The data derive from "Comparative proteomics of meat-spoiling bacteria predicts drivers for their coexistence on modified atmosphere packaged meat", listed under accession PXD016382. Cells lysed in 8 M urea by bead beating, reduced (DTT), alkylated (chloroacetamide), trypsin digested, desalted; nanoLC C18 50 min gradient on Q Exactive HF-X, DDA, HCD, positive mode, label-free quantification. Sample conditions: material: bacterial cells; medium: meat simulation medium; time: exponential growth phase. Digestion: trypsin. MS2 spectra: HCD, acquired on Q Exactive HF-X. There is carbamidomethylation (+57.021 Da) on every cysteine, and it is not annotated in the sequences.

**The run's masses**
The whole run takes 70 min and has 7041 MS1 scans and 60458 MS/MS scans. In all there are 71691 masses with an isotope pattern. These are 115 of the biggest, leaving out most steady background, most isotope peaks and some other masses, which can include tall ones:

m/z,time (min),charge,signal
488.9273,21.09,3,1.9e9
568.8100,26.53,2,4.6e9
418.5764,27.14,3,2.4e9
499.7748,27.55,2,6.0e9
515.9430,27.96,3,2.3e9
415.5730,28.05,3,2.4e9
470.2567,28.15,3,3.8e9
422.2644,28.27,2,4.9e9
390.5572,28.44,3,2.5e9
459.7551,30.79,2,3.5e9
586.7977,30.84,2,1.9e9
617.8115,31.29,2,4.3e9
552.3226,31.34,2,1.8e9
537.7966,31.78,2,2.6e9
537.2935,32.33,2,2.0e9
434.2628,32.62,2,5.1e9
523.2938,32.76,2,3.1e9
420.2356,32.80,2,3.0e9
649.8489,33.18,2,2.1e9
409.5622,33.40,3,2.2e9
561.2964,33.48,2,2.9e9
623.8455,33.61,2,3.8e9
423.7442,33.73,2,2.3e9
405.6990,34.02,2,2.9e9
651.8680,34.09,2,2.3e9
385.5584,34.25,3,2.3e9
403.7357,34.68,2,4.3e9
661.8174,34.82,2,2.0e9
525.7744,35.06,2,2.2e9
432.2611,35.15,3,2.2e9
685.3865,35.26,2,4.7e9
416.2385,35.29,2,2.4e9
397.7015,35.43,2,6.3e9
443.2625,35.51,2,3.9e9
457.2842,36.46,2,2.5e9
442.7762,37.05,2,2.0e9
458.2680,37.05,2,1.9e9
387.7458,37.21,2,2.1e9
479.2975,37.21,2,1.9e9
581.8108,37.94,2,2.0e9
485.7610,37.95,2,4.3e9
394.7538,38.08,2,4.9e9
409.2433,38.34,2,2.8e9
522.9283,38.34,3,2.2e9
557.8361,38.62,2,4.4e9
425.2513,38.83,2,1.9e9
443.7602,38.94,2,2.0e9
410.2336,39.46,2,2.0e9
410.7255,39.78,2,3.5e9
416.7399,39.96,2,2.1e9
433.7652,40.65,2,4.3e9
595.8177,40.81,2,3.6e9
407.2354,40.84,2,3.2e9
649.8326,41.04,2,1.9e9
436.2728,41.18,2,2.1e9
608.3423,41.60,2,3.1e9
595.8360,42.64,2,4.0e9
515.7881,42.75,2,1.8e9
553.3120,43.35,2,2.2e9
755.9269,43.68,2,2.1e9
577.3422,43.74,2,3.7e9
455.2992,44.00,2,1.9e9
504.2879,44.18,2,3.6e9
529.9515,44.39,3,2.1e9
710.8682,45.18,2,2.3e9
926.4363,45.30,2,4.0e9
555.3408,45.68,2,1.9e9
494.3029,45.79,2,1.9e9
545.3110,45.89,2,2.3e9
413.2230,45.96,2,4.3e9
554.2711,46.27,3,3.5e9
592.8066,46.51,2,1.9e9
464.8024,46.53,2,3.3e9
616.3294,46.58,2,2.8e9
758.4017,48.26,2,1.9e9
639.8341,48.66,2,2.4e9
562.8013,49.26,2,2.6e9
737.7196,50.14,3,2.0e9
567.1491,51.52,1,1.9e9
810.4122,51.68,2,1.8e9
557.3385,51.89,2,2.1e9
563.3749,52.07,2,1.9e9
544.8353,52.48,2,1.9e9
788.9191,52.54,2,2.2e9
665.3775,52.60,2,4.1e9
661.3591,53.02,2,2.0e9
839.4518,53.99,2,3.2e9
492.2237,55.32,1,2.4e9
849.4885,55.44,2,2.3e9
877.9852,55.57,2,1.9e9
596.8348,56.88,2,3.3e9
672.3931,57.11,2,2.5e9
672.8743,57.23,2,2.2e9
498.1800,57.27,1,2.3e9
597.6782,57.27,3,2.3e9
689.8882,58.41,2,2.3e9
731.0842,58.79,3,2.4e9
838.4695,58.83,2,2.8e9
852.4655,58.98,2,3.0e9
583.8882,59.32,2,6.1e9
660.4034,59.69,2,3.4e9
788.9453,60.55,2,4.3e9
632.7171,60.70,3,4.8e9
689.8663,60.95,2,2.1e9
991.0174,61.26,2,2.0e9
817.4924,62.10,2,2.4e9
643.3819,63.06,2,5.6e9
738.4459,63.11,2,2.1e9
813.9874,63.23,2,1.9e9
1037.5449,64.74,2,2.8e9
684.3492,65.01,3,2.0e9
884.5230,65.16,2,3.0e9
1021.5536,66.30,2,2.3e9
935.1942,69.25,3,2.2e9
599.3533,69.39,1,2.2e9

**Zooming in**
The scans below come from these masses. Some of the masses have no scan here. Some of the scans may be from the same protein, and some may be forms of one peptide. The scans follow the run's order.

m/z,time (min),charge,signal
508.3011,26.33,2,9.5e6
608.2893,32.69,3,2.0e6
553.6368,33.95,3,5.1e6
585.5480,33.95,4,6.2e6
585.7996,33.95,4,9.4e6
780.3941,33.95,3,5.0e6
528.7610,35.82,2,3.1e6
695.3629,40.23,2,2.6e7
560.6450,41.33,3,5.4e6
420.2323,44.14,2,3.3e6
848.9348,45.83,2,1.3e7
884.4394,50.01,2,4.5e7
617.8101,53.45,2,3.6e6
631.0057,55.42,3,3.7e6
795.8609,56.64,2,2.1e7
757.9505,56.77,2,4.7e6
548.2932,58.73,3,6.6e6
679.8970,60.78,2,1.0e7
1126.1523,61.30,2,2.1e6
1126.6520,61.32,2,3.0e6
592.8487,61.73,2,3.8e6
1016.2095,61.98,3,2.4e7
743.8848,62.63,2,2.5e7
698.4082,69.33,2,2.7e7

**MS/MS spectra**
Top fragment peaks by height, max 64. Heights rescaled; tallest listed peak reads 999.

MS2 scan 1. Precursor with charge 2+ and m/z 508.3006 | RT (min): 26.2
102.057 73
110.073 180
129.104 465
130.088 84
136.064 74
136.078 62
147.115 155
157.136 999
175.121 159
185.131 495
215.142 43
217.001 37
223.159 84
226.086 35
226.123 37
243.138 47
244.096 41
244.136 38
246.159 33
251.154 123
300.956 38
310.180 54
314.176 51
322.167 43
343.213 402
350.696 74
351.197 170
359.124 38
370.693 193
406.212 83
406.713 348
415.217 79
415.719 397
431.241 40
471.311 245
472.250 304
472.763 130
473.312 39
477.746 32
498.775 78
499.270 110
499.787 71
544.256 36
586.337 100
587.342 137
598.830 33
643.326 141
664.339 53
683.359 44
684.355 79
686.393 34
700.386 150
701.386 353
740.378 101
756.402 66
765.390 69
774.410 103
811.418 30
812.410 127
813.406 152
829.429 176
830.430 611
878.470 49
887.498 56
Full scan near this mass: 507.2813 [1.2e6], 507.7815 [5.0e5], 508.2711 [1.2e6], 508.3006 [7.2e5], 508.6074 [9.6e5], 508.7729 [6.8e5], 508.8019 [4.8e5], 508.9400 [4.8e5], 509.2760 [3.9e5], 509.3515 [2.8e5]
Annotated peaks: 147.12 (y1), 774.41 (y7), 887.50 (y8), 756.40 (b7), 129.10 (y1-H2O), 130.09 (y1-NH3), 499.79 (parent-NH3²⁺), 102.06 (imm E)
Rank 1: KIDQEAAIK 90%

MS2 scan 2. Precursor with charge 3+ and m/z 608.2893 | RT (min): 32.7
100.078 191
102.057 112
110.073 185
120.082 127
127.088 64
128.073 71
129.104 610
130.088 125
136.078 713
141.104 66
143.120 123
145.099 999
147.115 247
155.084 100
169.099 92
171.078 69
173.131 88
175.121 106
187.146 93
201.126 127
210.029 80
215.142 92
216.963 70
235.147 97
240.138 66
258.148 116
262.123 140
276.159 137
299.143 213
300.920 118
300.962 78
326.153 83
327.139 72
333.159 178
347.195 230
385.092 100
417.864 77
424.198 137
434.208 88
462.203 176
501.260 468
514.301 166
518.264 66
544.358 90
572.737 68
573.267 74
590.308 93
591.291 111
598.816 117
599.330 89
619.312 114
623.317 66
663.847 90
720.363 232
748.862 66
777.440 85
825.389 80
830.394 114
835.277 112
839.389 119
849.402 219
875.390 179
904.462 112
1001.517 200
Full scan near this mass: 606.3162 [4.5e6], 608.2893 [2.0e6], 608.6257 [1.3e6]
Annotated peaks: 147.12 (y1), 518.26 (y4), 619.31 (y5), 720.36 (y6), 849.40 (y7), 748.86 (y12²⁺), 830.39 (y13²⁺), 327.14 (b2), 875.39 (b6), 129.10 (y1-H2O), 130.09 (y1-NH3), 258.15 (y2-NH3), 299.14 (a2), 102.06 (imm E), 136.08 (imm Y)
Rank 1: YYKPCYVETTENQK 99%

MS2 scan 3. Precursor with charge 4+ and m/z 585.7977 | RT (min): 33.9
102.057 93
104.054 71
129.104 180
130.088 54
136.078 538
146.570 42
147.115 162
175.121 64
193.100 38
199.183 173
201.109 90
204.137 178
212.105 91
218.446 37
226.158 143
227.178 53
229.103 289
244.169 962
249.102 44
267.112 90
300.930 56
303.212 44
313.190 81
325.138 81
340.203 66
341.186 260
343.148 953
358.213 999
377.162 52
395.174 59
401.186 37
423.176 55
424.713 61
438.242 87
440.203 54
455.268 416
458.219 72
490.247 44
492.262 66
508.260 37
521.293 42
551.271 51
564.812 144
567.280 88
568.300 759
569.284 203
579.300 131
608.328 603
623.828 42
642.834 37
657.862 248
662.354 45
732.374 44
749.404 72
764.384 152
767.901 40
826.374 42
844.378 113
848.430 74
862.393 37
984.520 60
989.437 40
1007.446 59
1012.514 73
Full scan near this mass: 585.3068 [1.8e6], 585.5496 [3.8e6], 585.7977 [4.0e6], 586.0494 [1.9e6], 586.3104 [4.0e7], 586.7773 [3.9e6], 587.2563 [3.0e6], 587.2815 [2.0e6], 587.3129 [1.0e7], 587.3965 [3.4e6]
Annotated peaks: 147.12 (y1), 204.14 (y2), 521.29 (y9²⁺), 564.81 (y10²⁺), 608.33 (y11²⁺), 657.86 (y12²⁺), 767.90 (y14²⁺), 862.39 (b8), 129.10 (y1-H2O), 130.09 (y1-NH3), 844.38 (b8-H2O), 1007.45 (b9-H2O), 102.06 (a1), 136.08 (imm Y)
Rank 1: ESTKTEEGYVSSENRPELVGK at M+1 90%

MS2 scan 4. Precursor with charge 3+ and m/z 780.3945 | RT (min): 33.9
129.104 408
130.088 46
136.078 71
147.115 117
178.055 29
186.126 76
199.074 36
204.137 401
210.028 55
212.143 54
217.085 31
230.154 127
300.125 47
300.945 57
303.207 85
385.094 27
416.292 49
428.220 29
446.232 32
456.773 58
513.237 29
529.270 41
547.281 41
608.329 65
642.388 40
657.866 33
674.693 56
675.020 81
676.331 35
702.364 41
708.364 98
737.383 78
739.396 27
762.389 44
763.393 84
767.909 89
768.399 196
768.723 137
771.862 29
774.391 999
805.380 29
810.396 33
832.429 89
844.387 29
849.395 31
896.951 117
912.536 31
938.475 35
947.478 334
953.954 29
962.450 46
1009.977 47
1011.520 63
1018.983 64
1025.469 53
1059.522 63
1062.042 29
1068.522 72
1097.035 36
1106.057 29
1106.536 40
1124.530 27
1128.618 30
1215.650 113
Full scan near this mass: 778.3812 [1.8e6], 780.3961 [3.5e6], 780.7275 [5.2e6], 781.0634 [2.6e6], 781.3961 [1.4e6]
Annotated peaks: 147.12 (y1), 204.14 (y2), 303.21 (y3), 416.29 (y4), 642.39 (y6), 912.54 (y8), 456.77 (y8²⁺), 1128.62 (y10), 1215.65 (y11), 608.33 (y11²⁺), 657.87 (y12²⁺), 739.40 (y13²⁺), 767.91 (y14²⁺), 832.43 (y15²⁺), 896.95 (y16²⁺), 947.48 (y17²⁺), 1011.52 (y18²⁺), 1062.04 (y19²⁺), 708.36 (y19³⁺), 737.38 (y20³⁺), 217.09 (b2), 446.23 (b4), 547.28 (b5), 676.33 (b6), 513.24 (b9²⁺), 1124.53 (b10), 849.40 (b15²⁺), 962.45 (b17²⁺), 1018.98 (b18²⁺), 1068.52 (b19²⁺), 1097.04 (b20²⁺), 129.10 (y1-H2O), 130.09 (y1-NH3), 186.13 (y2-H2O), 938.48 (y17-H2O²⁺), 199.07 (b2-H2O), 300.13 (b3-H2O), 428.22 (b4-H2O), 529.27 (b5-H2O), 844.39 (b8-H2O), 1009.98 (b18-H2O²⁺), 1059.52 (b19-H2O²⁺), 774.39 (parent-H2O³⁺), 212.14 (internal TK-H2O), 230.15 (internal TK), 136.08 (imm Y)
Rank 1: ESTKTEEGYVSSENRPELVGK 99%

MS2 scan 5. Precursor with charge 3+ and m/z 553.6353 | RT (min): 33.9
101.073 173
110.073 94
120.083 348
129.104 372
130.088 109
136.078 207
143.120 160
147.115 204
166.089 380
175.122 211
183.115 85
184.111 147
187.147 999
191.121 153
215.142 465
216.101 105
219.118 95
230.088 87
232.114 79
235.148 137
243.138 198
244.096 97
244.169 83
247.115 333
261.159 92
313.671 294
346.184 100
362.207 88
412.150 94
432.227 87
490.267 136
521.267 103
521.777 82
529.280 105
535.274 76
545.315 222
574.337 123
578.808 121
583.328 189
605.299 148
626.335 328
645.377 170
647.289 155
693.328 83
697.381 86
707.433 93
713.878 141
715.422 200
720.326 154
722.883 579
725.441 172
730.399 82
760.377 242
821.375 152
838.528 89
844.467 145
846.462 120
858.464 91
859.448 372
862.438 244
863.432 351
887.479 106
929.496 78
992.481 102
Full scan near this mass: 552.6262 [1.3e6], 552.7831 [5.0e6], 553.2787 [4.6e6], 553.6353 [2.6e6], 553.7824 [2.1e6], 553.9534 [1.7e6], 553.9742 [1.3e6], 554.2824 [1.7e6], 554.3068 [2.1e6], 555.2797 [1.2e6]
Annotated peaks: 147.12 (y1), 261.16 (y2), 362.21 (y3), 490.27 (y5), 605.30 (y6), 720.33 (y7), 821.38 (y8), 722.88 (y14²⁺), 215.14 (b2), 725.44 (b7), 838.53 (b8), 129.10 (y1-H2O), 130.09 (y1-NH3), 713.88 (y14-H2O²⁺), 707.43 (b7-H2O), 187.15 (a2), 244.10 (internal DGA)
Rank 1: TIVRPGTLTDDGATNK 99%

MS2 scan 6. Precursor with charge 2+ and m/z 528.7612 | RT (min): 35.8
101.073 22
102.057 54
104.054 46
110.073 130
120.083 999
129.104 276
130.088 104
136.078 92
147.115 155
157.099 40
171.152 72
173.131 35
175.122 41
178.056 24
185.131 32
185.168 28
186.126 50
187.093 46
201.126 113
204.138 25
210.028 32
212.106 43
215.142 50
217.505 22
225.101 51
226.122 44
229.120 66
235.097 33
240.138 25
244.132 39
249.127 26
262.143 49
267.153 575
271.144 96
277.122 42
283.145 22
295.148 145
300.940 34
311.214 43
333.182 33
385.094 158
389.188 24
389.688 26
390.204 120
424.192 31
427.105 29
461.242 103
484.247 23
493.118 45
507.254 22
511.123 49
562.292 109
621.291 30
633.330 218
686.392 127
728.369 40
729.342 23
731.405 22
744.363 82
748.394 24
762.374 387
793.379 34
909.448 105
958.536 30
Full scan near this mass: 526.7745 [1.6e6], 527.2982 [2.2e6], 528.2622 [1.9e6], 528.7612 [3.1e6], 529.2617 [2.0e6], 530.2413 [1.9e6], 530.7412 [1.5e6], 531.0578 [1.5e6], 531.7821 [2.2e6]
Annotated peaks: 147.12 (y1), 262.14 (y2), 333.18 (y3), 390.20 (y4), 461.24 (y5), 562.29 (y6), 633.33 (y7), 762.37 (y8), 909.45 (y9), 295.15 (b2), 424.19 (b3), 129.10 (y1-H2O), 130.09 (y1-NH3), 244.13 (y2-H2O), 744.36 (y8-H2O), 267.15 (a2), 249.13 (internal FE-CO), 277.12 (internal FE), 102.06 (imm E), 120.08 (imm F)
Rank 1: FFEATAGADK 99%

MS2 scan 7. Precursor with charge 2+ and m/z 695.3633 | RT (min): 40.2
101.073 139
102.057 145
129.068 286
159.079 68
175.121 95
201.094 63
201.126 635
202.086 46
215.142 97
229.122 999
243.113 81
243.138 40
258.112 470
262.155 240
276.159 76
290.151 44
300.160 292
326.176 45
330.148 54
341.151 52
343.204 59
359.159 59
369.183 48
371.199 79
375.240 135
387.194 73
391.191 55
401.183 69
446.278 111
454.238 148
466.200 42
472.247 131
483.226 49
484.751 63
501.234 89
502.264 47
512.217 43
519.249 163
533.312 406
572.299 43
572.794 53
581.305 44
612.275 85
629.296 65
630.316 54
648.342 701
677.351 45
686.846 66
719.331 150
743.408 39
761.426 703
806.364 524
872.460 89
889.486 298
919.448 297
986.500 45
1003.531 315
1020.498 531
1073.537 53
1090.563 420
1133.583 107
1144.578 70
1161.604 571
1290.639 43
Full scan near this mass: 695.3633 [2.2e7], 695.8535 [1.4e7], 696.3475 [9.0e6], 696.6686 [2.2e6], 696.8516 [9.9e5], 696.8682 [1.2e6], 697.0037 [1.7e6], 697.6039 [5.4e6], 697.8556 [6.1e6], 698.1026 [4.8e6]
Annotated peaks: 175.12 (y1), 262.16 (y2), 375.24 (y3), 446.28 (y4), 533.31 (y5), 648.34 (y6), 761.43 (y7), 889.49 (y8), 1003.53 (y9), 502.26 (y9²⁺), 1090.56 (y10), 1161.60 (y11), 581.31 (y11²⁺), 1290.64 (y12), 229.12 (b2), 300.16 (b3), 387.19 (b4), 501.23 (b5), 629.30 (b6), 743.41 (y7-H2O), 872.46 (y8-NH3), 986.50 (y9-NH3), 1073.54 (y10-NH3), 1144.58 (y11-NH3), 572.30 (y11-H2O²⁺), 572.79 (y11-NH3²⁺), 369.18 (b4-H2O), 483.23 (b5-H2O), 612.28 (b6-NH3), 201.13 (a2), 686.85 (parent-NH3²⁺), 159.08 (internal AS), 202.09 (internal SN), 243.11 (internal NQ), 330.15 (internal SNQ), 401.18 (internal ASNQ), 101.07 (imm Q), 102.06 (imm E)
Rank 1: VEASNQLDSALSR 99%
Likely co-fragmented peptide: GAEITISAEGADEK/2 at m/z 695.85, with 129.07 (b2), 258.11 (b3), 276.16 (y2), 371.20 (b4), 391.19 (y3), 472.25 (b5), 519.25 (y5), 719.33 (y7), 806.36 (y8), 919.45 (y9), 1020.50 (y10), 1133.58 (y11)

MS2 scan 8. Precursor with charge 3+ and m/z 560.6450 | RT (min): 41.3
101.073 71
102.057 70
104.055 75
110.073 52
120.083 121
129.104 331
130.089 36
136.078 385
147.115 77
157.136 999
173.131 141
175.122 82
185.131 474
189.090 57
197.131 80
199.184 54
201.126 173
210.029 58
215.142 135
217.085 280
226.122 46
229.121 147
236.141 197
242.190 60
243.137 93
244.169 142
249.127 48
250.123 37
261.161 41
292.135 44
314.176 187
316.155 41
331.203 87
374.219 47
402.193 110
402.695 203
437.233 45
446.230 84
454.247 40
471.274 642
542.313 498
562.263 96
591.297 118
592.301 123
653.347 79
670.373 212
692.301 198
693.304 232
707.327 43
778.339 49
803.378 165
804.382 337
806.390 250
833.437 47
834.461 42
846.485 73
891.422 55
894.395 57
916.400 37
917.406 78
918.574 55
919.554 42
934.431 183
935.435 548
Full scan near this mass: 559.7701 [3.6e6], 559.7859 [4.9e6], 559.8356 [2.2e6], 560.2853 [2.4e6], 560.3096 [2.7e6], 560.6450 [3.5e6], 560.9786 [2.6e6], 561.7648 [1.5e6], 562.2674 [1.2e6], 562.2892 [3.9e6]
Annotated peaks: 175.12 (y1), 374.22 (y3), 471.27 (y4), 236.14 (y4²⁺), 542.31 (y5), 670.37 (y6), 833.44 (y7), 446.23 (y11³⁺), 242.19 (b2), 846.49 (b7), 454.25 (y4-NH3), 101.07 (imm Q), 102.06 (imm E), 120.08 (imm F), 136.08 (imm Y)
Rank 1: IKTFIENYQAPQAR at M+1 99%

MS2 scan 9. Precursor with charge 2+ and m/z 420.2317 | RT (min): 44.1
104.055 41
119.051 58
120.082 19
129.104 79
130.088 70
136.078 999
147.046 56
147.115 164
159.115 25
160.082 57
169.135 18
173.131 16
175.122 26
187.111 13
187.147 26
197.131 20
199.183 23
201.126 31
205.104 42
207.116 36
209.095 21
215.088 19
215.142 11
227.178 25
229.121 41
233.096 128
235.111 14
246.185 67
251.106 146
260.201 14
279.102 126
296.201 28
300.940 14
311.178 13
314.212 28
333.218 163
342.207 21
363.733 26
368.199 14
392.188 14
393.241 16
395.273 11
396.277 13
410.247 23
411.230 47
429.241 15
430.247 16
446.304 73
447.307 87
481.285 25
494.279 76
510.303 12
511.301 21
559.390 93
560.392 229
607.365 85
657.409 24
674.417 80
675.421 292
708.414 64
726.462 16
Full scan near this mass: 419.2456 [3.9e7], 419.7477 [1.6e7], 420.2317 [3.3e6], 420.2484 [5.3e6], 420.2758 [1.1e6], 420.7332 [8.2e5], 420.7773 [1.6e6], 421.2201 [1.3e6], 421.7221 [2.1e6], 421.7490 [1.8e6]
Annotated peaks: 175.12 (y1), 494.28 (y4), 607.37 (y5), 708.41 (y6), 233.10 (b2), 215.09 (b2-H2O), 205.10 (a2), 411.23 (parent-H2O²⁺), 104.06 (imm M), 120.08 (imm F)
Rank 1: MTITFAR 90%

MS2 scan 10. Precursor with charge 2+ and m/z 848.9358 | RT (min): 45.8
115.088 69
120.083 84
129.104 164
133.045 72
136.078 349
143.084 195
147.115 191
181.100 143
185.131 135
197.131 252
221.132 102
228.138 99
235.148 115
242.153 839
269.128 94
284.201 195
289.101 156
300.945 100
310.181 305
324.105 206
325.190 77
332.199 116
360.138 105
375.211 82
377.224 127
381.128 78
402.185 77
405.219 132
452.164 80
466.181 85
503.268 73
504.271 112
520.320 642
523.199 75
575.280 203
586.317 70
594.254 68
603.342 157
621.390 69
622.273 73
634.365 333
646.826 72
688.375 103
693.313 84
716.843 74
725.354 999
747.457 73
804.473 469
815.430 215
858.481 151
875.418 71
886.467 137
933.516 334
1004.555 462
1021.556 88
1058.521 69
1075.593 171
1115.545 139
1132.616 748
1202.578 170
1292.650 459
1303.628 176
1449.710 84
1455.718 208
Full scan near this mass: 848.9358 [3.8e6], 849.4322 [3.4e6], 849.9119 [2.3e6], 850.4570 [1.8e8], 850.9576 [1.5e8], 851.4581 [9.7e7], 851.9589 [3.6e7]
Annotated peaks: 147.12 (y1), 310.18 (y2), 520.32 (y4), 634.37 (y5), 747.46 (y6), 804.47 (y7), 933.52 (y8), 1004.56 (y9), 1075.59 (y10), 1132.62 (y11), 1292.65 (y12), 646.83 (y12²⁺), 1455.72 (y13), 143.08 (b2), 242.15 (b3), 405.22 (b4), 622.27 (b6), 693.31 (b7), 129.10 (y1-H2O), 115.09 (a2), 377.22 (a4), 228.14 (internal IN), 289.10 (internal CGA), 324.11 (internal YC), 325.19 (internal INP), 360.14 (internal CGAA), 381.13 (internal YCG), 452.16 (internal YCGA), 133.05 (imm C(cam)), 136.08 (imm Y)
Rank 1: AAVYCGAAEGINPIYK 99%

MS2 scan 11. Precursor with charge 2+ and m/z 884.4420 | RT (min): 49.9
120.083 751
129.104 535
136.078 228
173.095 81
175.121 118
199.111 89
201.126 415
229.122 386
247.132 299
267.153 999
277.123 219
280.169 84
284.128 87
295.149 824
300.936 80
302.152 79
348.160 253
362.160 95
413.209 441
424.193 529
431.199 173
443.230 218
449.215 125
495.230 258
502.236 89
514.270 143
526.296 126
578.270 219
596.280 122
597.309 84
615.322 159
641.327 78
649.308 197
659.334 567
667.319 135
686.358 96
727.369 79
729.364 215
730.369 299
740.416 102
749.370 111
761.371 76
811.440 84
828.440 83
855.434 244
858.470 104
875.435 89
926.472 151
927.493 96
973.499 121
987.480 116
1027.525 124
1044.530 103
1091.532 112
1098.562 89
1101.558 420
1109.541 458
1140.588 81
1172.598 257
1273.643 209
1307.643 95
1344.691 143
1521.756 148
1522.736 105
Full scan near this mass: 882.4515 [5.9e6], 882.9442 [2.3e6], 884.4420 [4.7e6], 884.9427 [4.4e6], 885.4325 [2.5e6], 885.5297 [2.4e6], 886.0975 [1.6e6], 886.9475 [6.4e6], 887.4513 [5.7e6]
Relative to scan 6, the neutral mass is about 711.36 Da heavier. Shared peaks include scan 6's b2 and b3. Moved by the same mass: scan 6's y1 to 858.47 (y8 here), y2 to 973.50 (y9 here), y3 to 1044.53 (y10 here), y4 to 1101.56 (y11 here), y5 to 1172.60 (y12 here).
Annotated peaks: 247.13 (y2), 362.16 (y3), 659.33 (y6), 730.37 (y7), 858.47 (y8), 973.50 (y9), 1044.53 (y10), 1101.56 (y11), 1172.60 (y12), 1273.64 (y13), 1344.69 (y14), 295.15 (b2), 424.19 (b3), 495.23 (b4), 596.28 (b5), 667.32 (b6), 1109.54 (b11), 1307.64 (b13), 1521.76 (b15), 761.37 (b15²⁺), 229.12 (y2-H2O), 641.33 (y6-H2O), 578.27 (b5-H2O), 649.31 (b6-H2O), 1091.53 (b11-H2O), 267.15 (a2), 875.44 (parent-H2O²⁺), 173.10 (internal AT), 199.11 (internal PT), 201.13 (internal TV), 277.12 (internal FE), 348.16 (internal FEA), 413.21 (internal PTVD), 526.30 (internal PTVDL), 120.08 (imm F)
Rank 1: FFEATAGADKAPTVDLD 99%

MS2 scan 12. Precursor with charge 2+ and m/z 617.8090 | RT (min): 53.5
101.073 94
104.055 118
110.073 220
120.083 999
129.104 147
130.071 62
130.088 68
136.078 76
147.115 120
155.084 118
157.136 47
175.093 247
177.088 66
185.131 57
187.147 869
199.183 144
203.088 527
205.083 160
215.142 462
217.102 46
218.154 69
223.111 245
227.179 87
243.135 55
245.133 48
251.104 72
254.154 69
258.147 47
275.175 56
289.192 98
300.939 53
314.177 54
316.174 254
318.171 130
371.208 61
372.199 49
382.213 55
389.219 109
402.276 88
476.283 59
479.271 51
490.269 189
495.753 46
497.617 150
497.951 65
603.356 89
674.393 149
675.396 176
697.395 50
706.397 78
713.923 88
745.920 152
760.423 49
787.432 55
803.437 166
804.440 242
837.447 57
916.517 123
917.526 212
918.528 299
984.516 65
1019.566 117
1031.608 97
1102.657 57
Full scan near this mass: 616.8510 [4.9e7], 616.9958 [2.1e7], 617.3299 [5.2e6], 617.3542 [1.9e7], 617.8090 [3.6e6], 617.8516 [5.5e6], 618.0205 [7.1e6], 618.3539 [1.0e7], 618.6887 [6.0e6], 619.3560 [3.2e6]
Annotated peaks: 147.12 (y1), 275.18 (y2), 479.27 (y4), 706.40 (y6), 837.45 (y7), 984.52 (y8), 251.10 (b2), 129.10 (y1-H2O), 130.09 (y1-NH3), 258.15 (y2-NH3), 223.11 (a2), 101.07 (imm Q), 104.06 (imm M), 120.08 (imm F), 136.08 (imm Y)
Rank 1: SYFMNIGFQK 99%

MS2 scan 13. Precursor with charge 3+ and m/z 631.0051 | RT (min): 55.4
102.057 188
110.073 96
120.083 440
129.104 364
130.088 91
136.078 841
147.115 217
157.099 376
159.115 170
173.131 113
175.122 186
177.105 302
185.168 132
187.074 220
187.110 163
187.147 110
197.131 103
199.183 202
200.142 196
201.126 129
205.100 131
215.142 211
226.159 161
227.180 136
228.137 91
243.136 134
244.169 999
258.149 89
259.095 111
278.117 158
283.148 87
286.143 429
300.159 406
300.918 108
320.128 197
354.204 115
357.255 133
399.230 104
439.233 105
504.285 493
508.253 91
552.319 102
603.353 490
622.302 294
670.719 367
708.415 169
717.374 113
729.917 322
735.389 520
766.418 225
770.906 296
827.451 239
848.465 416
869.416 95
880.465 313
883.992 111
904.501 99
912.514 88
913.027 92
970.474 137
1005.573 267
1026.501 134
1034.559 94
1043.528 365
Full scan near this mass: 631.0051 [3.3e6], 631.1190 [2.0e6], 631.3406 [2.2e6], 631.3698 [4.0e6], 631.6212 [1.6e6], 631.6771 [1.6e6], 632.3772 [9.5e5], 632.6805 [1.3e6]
Annotated peaks: 175.12 (y1), 504.29 (y4), 603.35 (y5), 766.42 (y6), 880.47 (y7), 1043.53 (y8), 508.25 (b4), 622.30 (b5), 735.39 (b6), 848.47 (b7), 1026.50 (y8-NH3), 717.37 (b6-H2O), 102.06 (a1), 110.07 (imm H), 136.08 (imm Y)
Rank 1: EHLQNLIYNYVSLER 95%

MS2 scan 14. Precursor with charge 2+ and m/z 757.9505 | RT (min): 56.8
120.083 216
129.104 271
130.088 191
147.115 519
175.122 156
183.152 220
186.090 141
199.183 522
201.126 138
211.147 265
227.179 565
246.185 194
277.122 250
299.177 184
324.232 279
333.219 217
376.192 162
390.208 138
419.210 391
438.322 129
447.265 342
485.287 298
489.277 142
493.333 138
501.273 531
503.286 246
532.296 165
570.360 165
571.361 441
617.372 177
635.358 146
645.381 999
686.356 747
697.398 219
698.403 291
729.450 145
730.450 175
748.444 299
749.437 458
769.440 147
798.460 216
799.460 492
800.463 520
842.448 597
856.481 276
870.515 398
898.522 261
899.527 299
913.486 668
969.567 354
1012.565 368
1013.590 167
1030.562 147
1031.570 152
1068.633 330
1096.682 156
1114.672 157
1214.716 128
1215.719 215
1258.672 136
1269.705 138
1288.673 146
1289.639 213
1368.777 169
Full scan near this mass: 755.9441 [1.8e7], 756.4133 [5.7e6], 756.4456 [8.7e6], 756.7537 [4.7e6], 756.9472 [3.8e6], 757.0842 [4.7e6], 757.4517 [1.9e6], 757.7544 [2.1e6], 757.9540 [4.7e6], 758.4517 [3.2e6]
Annotated peaks: 147.12 (y1), 246.19 (y2), 333.22 (y3), 447.27 (y4), 870.52 (y8), 1096.68 (y10), 419.21 (b3), 532.30 (b4), 645.38 (b5), 856.48 (b7), 969.57 (b8), 485.29 (b8²⁺), 1068.63 (b9), 1269.71 (b11), 635.36 (b11²⁺), 1368.78 (b12), 129.10 (y1-H2O), 130.09 (y1-NH3), 749.44 (parent-NH3²⁺), 324.23 (internal LIP), 376.19 (internal FDL), 489.28 (internal FDLI), 120.08 (imm F)
Rank 1: RFDLIPNLVNSVK 99%
Likely co-fragmented peptide: ILFEVAGVPEDVAR/2 at m/z 757.93, with 175.12 (y1), 227.18 (b2), 686.36 (y6), 842.45 (y8), 913.49 (y9), 1288.67 (y12)

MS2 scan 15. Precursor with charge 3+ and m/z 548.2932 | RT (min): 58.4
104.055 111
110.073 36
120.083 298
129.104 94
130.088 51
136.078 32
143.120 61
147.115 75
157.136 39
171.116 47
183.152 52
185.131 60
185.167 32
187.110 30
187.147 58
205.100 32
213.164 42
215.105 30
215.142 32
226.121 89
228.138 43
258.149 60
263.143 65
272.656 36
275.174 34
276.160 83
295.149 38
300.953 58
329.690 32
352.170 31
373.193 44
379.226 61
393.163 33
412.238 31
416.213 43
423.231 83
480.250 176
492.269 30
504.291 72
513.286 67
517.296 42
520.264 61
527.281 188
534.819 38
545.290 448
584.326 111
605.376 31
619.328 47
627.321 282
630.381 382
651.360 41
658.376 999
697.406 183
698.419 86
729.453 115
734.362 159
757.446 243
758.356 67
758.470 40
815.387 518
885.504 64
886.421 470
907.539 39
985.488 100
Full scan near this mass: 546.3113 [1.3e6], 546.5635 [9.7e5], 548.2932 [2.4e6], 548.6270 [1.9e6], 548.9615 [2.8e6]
Annotated peaks: 147.12 (y1), 276.16 (y2), 423.23 (y3), 480.25 (y4), 627.32 (y5), 758.36 (y6), 815.39 (y7), 886.42 (y8), 985.49 (y9), 545.29 (b5), 658.38 (b6), 329.69 (b6²⁺), 757.45 (b7), 379.23 (b7²⁺), 885.50 (b9), 129.10 (y1-H2O), 130.09 (y1-NH3), 258.15 (y2-H2O), 527.28 (b5-H2O), 517.30 (a5), 630.38 (a6), 729.45 (a7), 143.12 (internal VA-CO), 171.12 (internal VA), 185.17 (internal IV-CO), 205.10 (internal FG), 213.16 (internal IV), 228.14 (internal VAG), 352.17 (internal FGF), 393.16 (internal GMFG), 104.06 (imm M), 120.08 (imm F)
Rank 1: RFPGSIVAGMFGFEK 99%

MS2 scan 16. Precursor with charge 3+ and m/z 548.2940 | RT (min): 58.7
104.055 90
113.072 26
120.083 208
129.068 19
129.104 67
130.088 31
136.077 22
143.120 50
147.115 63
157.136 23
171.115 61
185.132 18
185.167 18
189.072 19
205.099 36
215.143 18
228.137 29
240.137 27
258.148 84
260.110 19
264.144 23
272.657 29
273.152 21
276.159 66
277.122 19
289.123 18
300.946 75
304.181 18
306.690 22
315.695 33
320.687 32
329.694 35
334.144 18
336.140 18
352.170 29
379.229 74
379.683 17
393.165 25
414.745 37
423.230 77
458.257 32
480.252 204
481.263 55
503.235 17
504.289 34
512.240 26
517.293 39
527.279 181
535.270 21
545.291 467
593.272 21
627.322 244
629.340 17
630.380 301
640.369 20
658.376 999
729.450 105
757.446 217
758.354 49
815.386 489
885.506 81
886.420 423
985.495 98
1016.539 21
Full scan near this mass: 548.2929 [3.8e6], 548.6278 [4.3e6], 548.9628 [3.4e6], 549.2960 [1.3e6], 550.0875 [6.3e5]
Same precursor as scan 15 and at about the same time. Shared peaks include that scan's y1, y2, y3, y4, y5, y7, y8 and y9.
Annotated peaks: 147.12 (y1), 276.16 (y2), 423.23 (y3), 480.25 (y4), 627.32 (y5), 379.68 (y6²⁺), 815.39 (y7), 886.42 (y8), 985.50 (y9), 304.18 (b2), 458.26 (b4), 545.29 (b5), 273.15 (b5²⁺), 658.38 (b6), 329.69 (b6²⁺), 757.45 (b7), 379.23 (b7²⁺), 414.75 (b8²⁺), 885.51 (b9), 1016.54 (b10), 129.10 (y1-H2O), 130.09 (y1-NH3), 258.15 (y2-H2O), 527.28 (b5-H2O), 264.14 (b5-H2O²⁺), 640.37 (b6-H2O), 320.69 (b6-H2O²⁺), 517.29 (a5), 630.38 (a6), 729.45 (a7), 129.07 (internal AG), 143.12 (internal VA-CO), 171.12 (internal VA), 189.07 (internal GM), 205.10 (internal FG), 228.14 (internal VAG), 260.11 (internal AGM), 277.12 (internal FE), 334.14 (internal GFE), 336.14 (internal GMF), 352.17 (internal FGF), 393.17 (internal GMFG), 104.06 (imm M), 120.08 (imm F)
Rank 1: RFPGSIVAGMFGFEK 99%

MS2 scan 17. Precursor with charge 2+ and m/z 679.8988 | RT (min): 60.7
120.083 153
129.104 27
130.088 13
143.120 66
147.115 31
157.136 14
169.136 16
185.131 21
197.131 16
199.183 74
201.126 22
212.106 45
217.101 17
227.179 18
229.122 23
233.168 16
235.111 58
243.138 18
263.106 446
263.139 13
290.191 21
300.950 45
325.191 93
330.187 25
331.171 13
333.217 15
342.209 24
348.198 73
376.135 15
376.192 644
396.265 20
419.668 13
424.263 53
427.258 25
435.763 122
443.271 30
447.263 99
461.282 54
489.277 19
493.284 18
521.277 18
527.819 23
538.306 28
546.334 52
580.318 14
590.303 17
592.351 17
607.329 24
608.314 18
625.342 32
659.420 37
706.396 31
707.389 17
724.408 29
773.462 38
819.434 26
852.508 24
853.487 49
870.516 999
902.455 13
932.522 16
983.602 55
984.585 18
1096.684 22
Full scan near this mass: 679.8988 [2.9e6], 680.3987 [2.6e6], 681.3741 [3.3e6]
Compared with scan 14, this peptide measures about 156.10 Da lighter. The peaks in common include that scan's y1, y3, y4, y8 and y10. Shifted by that mass: that scan's b3 to 263.11 (b2 here), b4 to 376.19 (b3 here), b5 to 489.28 (b4 here).
Annotated peaks: 147.12 (y1), 333.22 (y3), 447.26 (y4), 546.33 (y5), 659.42 (y6), 773.46 (y7), 870.52 (y8), 435.76 (y8²⁺), 983.60 (y9), 1096.68 (y10), 263.11 (b2), 376.19 (b3), 489.28 (b4), 129.10 (y1-H2O), 130.09 (y1-NH3), 852.51 (y8-H2O), 853.49 (y8-NH3), 235.11 (a2), 348.20 (a3), 461.28 (a4), 199.18 (internal LI-CO), 201.13 (internal DL-CO), 212.11 (internal PN), 227.18 (internal LI), 229.12 (internal DL), 325.19 (internal IPN), 342.21 (internal DLI), 424.26 (internal PNLV), 538.31 (internal PNLVN), 625.34 (internal PNLVNS), 120.08 (imm F)
Rank 1: FDLIPNLVNSVK 99%

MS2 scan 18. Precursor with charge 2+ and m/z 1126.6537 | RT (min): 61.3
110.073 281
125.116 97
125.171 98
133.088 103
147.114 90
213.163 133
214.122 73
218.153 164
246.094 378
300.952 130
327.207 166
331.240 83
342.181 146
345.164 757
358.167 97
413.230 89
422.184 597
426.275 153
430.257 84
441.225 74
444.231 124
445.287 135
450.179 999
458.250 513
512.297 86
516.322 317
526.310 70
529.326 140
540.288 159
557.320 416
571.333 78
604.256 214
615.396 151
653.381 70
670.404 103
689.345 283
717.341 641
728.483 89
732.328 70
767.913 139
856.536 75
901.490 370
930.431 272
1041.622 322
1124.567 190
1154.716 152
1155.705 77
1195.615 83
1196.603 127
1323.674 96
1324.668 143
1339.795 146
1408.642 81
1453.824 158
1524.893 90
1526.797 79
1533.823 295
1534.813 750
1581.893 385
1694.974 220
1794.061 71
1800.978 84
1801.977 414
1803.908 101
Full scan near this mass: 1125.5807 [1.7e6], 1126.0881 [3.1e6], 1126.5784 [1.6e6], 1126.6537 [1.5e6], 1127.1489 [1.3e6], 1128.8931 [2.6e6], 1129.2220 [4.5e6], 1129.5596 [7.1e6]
Annotated peaks: 147.11 (y1), 218.15 (y2), 331.24 (y3), 445.29 (y4), 516.32 (y5), 615.40 (y6), 728.48 (y7), 856.54 (y8), 1041.62 (y10), 1154.72 (y11), 1339.80 (y13), 1453.82 (y14), 1581.89 (y16), 1694.97 (y17), 1794.06 (y18), 246.09 (b2), 345.16 (b3), 458.25 (b4), 557.32 (b5), 670.40 (b6), 441.23 (b4-NH3), 540.29 (b5-NH3), 653.38 (b6-NH3), 430.26 (a4), 529.33 (a5), 327.21 (internal NVL), 426.28 (internal NVLV)
Rank 1: MNVLVIGANGQIGQQLVANIAK at M+1 99%

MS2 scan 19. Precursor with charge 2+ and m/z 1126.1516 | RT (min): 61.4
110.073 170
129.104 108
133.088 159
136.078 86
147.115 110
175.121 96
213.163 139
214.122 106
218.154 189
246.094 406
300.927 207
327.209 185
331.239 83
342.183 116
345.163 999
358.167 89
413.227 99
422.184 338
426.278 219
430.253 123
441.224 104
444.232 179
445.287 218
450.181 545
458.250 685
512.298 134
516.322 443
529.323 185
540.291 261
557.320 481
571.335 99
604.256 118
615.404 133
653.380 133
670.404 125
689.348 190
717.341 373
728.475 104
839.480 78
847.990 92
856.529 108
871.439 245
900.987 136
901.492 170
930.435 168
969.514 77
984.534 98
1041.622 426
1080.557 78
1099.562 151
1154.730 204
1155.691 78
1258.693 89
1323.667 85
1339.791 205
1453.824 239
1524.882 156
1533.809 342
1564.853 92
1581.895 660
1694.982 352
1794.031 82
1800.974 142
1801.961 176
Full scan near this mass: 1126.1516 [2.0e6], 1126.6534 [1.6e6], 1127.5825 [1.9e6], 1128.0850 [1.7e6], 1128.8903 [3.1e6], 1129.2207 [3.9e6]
Annotated peaks: 147.12 (y1), 218.15 (y2), 331.24 (y3), 445.29 (y4), 516.32 (y5), 728.48 (y7), 856.53 (y8), 1041.62 (y10), 1339.79 (y13), 1453.82 (y14), 1524.88 (y15), 1581.90 (y16), 1694.98 (y17), 847.99 (y17²⁺), 1794.03 (y18), 246.09 (b2), 345.16 (b3), 458.25 (b4), 557.32 (b5), 670.40 (b6), 129.10 (y1-H2O), 1564.85 (y16-NH3), 839.48 (y17-NH3²⁺), 441.22 (b4-NH3), 540.29 (b5-NH3), 653.38 (b6-NH3), 1080.56 (b11-NH3), 430.25 (a4), 529.32 (a5), 213.16 (internal VL), 214.12 (internal NV), 327.21 (internal NVL), 426.28 (internal NVLV)
Rank 1: MNVLVIGANGQIGQQLVANIAK 98%

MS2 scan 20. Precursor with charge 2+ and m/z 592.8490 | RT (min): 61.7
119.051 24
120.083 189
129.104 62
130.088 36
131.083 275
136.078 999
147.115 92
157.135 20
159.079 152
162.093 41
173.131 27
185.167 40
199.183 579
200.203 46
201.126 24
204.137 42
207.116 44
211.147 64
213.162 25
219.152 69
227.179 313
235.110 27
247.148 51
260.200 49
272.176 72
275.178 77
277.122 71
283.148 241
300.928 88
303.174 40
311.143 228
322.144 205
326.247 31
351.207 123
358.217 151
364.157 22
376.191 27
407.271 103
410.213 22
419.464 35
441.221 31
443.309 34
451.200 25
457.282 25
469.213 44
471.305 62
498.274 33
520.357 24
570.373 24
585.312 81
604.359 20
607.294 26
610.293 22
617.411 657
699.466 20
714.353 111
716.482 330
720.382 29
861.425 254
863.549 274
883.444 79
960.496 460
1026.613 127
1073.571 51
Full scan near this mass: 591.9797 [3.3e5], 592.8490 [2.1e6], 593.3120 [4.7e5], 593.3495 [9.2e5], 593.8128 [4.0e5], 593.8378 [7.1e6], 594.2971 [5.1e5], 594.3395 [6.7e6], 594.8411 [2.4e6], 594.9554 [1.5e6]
Annotated peaks: 147.12 (y1), 260.20 (y2), 407.27 (y3), 520.36 (y4), 617.41 (y5), 716.48 (y6), 863.55 (y7), 1026.61 (y8), 159.08 (b2), 322.14 (b3), 469.21 (b4), 129.10 (y1-H2O), 130.09 (y1-NH3), 451.20 (b4-H2O), 131.08 (a2), 441.22 (a4), 207.12 (internal AY-CO), 211.15 (internal PL), 219.15 (internal FV-CO), 235.11 (internal AY), 247.15 (internal FV), 283.15 (internal YF-CO), 311.14 (internal YF), 358.22 (internal PLF), 410.21 (internal YFV), 471.31 (internal PLFL), 120.08 (imm F), 136.08 (imm Y)
Rank 1: SAYFVPLFLK 99%
Likely co-fragmented peptide: IIVFESFFGK/2 at m/z 593.84, with 204.14 (y2), 227.18 (b2), 326.25 (b3), 351.21 (y3), 498.27 (y4), 585.31 (y5), 714.35 (y6), 861.43 (y7), 960.50 (y8)

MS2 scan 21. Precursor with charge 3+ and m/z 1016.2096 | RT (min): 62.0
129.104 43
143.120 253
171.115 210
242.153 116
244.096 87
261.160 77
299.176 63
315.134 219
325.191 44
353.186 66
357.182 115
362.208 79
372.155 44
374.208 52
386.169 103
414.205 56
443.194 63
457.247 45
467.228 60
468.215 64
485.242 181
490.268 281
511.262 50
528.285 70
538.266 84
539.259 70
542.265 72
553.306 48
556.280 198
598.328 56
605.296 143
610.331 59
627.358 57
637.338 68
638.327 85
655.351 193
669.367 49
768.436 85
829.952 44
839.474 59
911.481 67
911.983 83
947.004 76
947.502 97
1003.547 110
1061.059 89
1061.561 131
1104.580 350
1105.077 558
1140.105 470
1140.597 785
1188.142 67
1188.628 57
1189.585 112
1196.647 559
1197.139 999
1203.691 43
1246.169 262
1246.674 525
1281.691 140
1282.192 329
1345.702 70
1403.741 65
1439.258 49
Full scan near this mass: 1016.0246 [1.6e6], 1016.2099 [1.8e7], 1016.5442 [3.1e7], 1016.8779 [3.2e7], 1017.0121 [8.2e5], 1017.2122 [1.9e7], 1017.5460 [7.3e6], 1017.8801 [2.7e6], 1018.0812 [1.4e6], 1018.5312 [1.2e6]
Against scan 5, this peptide measures about 1387.72 Da heavier. The peaks in common include that scan's y2, y3, y5 and y6.
Annotated peaks: 261.16 (y2), 362.21 (y3), 490.27 (y5), 605.30 (y6), 1189.59 (y12), 829.95 (y16²⁺), 911.48 (y17²⁺), 947.00 (y18²⁺), 1003.55 (y19²⁺), 1061.06 (y20²⁺), 1104.58 (y21²⁺), 1140.11 (y22²⁺), 1196.65 (y23²⁺), 1246.17 (y24²⁺), 1281.69 (y25²⁺), 171.12 (b2), 242.15 (b3), 357.18 (b4), 485.24 (b5), 556.28 (b6), 655.35 (b7), 768.44 (b8), 839.47 (b9), 129.10 (y1-H2O), 467.23 (b5-H2O), 468.22 (b5-NH3), 538.27 (b6-H2O), 539.26 (b6-NH3), 637.34 (b7-H2O), 638.33 (b7-NH3), 143.12 (a2), 457.25 (a5), 528.29 (a6), 627.36 (a7), 244.10 (internal DQ), 299.18 (internal QAV), 315.13 (internal ADQ), 386.17 (internal ADQA), 414.21 (internal DQAV), 911.98 (y17²⁺ 13C), 947.50 (y18²⁺ 13C), 1061.56 (y20²⁺ 13C), 1105.08 (y21²⁺ 13C), 1140.60 (y22²⁺ 13C), 1197.14 (y23²⁺ 13C), 1246.67 (y24²⁺ 13C), 1282.19 (y25²⁺ 13C)
Rank 1: GIADQAVLASDLAYTIVRPGTLTDDGATNK 99%

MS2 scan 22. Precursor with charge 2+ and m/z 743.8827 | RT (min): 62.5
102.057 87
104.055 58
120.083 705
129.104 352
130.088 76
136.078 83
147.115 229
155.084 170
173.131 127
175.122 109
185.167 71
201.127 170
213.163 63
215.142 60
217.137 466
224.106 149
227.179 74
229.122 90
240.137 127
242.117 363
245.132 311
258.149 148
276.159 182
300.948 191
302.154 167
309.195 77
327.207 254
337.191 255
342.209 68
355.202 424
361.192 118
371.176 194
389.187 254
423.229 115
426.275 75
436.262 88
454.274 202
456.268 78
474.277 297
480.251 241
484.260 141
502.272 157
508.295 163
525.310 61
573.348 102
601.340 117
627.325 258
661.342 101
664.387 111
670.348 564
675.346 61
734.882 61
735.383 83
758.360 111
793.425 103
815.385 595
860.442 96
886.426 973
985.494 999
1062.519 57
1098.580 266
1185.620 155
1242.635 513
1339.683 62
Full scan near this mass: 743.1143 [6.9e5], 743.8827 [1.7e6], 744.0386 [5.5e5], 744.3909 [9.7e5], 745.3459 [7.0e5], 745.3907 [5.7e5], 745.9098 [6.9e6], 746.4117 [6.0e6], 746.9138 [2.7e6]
Against scan 15, the neutral mass is about 156.11 Da lighter. Shared peaks include that scan's y2, y3, y4, y5, y6, y7, y8 and y9. Moved by the same mass: scan 15's b5 to 389.19 (b4 here), b6 to 502.27 (b5 here), b7 to 601.34 (b6 here).
Annotated peaks: 147.12 (y1), 276.16 (y2), 423.23 (y3), 480.25 (y4), 627.33 (y5), 758.36 (y6), 815.39 (y7), 886.43 (y8), 985.49 (y9), 1098.58 (y10), 1185.62 (y11), 1242.64 (y12), 1339.68 (y13), 670.35 (y13²⁺), 245.13 (b2), 302.15 (b3), 389.19 (b4), 502.27 (b5), 601.34 (b6), 860.44 (b9), 129.10 (y1-H2O), 130.09 (y1-NH3), 258.15 (y2-H2O), 661.34 (y13-H2O²⁺), 371.18 (b4-H2O), 484.26 (b5-H2O), 217.14 (a2), 361.19 (a4), 474.28 (a5), 573.35 (a6), 734.88 (parent-H2O²⁺), 155.08 (internal PG), 173.13 (internal SI-CO), 185.17 (internal IV-CO), 201.13 (internal SI), 213.16 (internal IV), 224.11 (internal PGS-H2O), 242.12 (internal PGS), 355.20 (internal PGSI), 454.27 (internal PGSIV), 525.31 (internal PGSIVA), 102.06 (imm E), 104.06 (imm M), 120.08 (imm F), 735.38 (parent-H2O²⁺ 13C)
Rank 1: FPGSIVAGMFGFEK 99%

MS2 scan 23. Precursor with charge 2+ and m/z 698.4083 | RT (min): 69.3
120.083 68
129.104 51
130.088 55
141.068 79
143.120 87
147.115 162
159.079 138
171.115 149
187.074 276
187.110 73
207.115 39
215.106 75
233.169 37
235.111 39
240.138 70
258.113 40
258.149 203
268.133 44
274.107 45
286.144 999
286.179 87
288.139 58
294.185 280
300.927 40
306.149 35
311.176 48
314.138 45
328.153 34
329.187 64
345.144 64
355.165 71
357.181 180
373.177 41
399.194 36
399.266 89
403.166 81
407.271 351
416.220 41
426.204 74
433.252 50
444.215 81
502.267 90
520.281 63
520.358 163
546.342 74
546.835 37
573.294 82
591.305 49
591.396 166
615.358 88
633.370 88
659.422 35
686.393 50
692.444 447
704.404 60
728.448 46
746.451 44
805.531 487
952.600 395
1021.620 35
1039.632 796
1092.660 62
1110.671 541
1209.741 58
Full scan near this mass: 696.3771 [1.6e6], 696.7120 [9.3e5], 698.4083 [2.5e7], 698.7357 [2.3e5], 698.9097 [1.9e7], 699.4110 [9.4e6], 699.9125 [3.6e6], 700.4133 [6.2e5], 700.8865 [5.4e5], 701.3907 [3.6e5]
Annotated peaks: 147.12 (y1), 294.19 (y2), 407.27 (y3), 520.36 (y4), 591.40 (y5), 692.44 (y6), 805.53 (y7), 952.60 (y8), 1039.63 (y9), 1110.67 (y10), 1209.74 (y11), 187.07 (b2), 286.14 (b3), 357.18 (b4), 444.22 (b5), 129.10 (y1-H2O), 130.09 (y1-NH3), 1021.62 (y9-H2O), 1092.66 (y10-H2O), 546.84 (y10-H2O²⁺), 268.13 (b3-H2O), 426.20 (b5-H2O), 159.08 (a2), 258.15 (a3), 329.19 (a4), 416.22 (a5), 143.12 (internal VA-CO), 171.12 (internal VA), 187.11 (internal DV-CO), 207.12 (internal SF-CO), 215.11 (internal DV), 235.11 (internal SF), 286.18 (internal LTA), 288.14 (internal ASF-H2O), 306.15 (internal ASF), 373.18 (internal DVAS), 399.27 (internal LTAI), 433.25 (internal FLTA), 120.08 (imm F)
Rank 1: ADVASFLTAILFK 99%

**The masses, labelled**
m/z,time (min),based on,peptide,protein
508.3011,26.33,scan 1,KIDQEAAIK,NAD(P)-dependent oxidoreductase (A0A1D2K1K0)
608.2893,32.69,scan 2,YYKPCYVETTENQK,Alcohol acetyltransferase (A0A1D2K1Z8)
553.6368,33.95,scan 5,TIVRPGTLTDDGATNK,NAD(P)-dependent oxidoreductase (A0A1D2K1K0)
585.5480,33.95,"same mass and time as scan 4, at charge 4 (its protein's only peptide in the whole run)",ESTKTEEGYVSSENRPELVGK,Putative membrane bound hydrolase (A0A2X0RMQ0) (rests on one peptide)
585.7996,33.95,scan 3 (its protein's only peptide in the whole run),ESTKTEEGYVSSENRPELVGK at M+1,Putative membrane bound hydrolase (A0A2X0RMQ0) (rests on one peptide)
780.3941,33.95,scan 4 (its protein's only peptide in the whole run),ESTKTEEGYVSSENRPELVGK,Putative membrane bound hydrolase (A0A2X0RMQ0) (rests on one peptide)
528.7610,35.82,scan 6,FFEATAGADK,lemA
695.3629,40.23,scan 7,VEASNQLDSALSR,lemA
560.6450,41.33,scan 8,IKTFIENYQAPQAR at M+1,Cytokinin riboside 5'-monophosphate phosphoribohydrolase (A0A1D2KTI9)
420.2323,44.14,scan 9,MTITFAR,Alcohol acetyltransferase (A0A1D2K1Z8)
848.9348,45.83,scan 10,AAVYCGAAEGINPIYK,Cytokinin riboside 5'-monophosphate phosphoribohydrolase (A0A1D2KTI9)
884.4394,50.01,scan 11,FFEATAGADKAPTVDLD,lemA
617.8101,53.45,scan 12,SYFMNIGFQK,Alcohol acetyltransferase (A0A1D2K1Z8)
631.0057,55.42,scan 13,EHLQNLIYNYVSLER,Alcohol acetyltransferase (A0A1D2K1Z8)
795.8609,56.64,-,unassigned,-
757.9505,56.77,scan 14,RFDLIPNLVNSVK,lemA
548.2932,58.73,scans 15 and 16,RFPGSIVAGMFGFEK,lemA
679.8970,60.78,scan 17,FDLIPNLVNSVK,lemA
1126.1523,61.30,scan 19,MNVLVIGANGQIGQQLVANIAK,NAD(P)-dependent oxidoreductase (A0A1D2K1K0)
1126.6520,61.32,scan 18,MNVLVIGANGQIGQQLVANIAK at M+1,NAD(P)-dependent oxidoreductase (A0A1D2K1K0)
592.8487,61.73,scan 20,SAYFVPLFLK,Alcohol acetyltransferase (A0A1D2K1Z8)
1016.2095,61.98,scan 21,GIADQAVLASDLAYTIVRPGTLTDDGATNK,NAD(P)-dependent oxidoreductase (A0A1D2K1K0)
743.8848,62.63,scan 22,FPGSIVAGMFGFEK,lemA
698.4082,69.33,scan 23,ADVASFLTAILFK,NAD(P)-dependent oxidoreductase (A0A1D2K1K0)

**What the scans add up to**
- Scans 1, 5, 18, 19, 21 and 23: 5 peptides of NAD(P)-dependent oxidoreductase (BTBSAS_160032, A0A1D2K1K0). These scans cover residues 1-22, 84-92, 131-160 and 175-187 of its 211 residues.
- Scans 2, 9, 12, 13 and 20: 5 peptides of Alcohol acetyltransferase (CNY62_03510, A0A1D2K1Z8). These scans cover residues 165-178, 295-309, 312-331 and 383-389 of its 424 residues.
- Scans 6, 7, 11, 14, 15, 16, 17 and 22: 7 peptides of LemA family protein (lemA, A0A1D2KQS5). These scans cover residues 50-62, 92-104, 155-169 and 172-188 of its 188 residues.
- Scans 8 and 10: 2 peptides of Cytokinin riboside 5'-monophosphate phosphoribohydrolase (CNY62_05865, A0A1D2KTI9). These scans cover residues 4-19 and 172-185 of its 188 residues.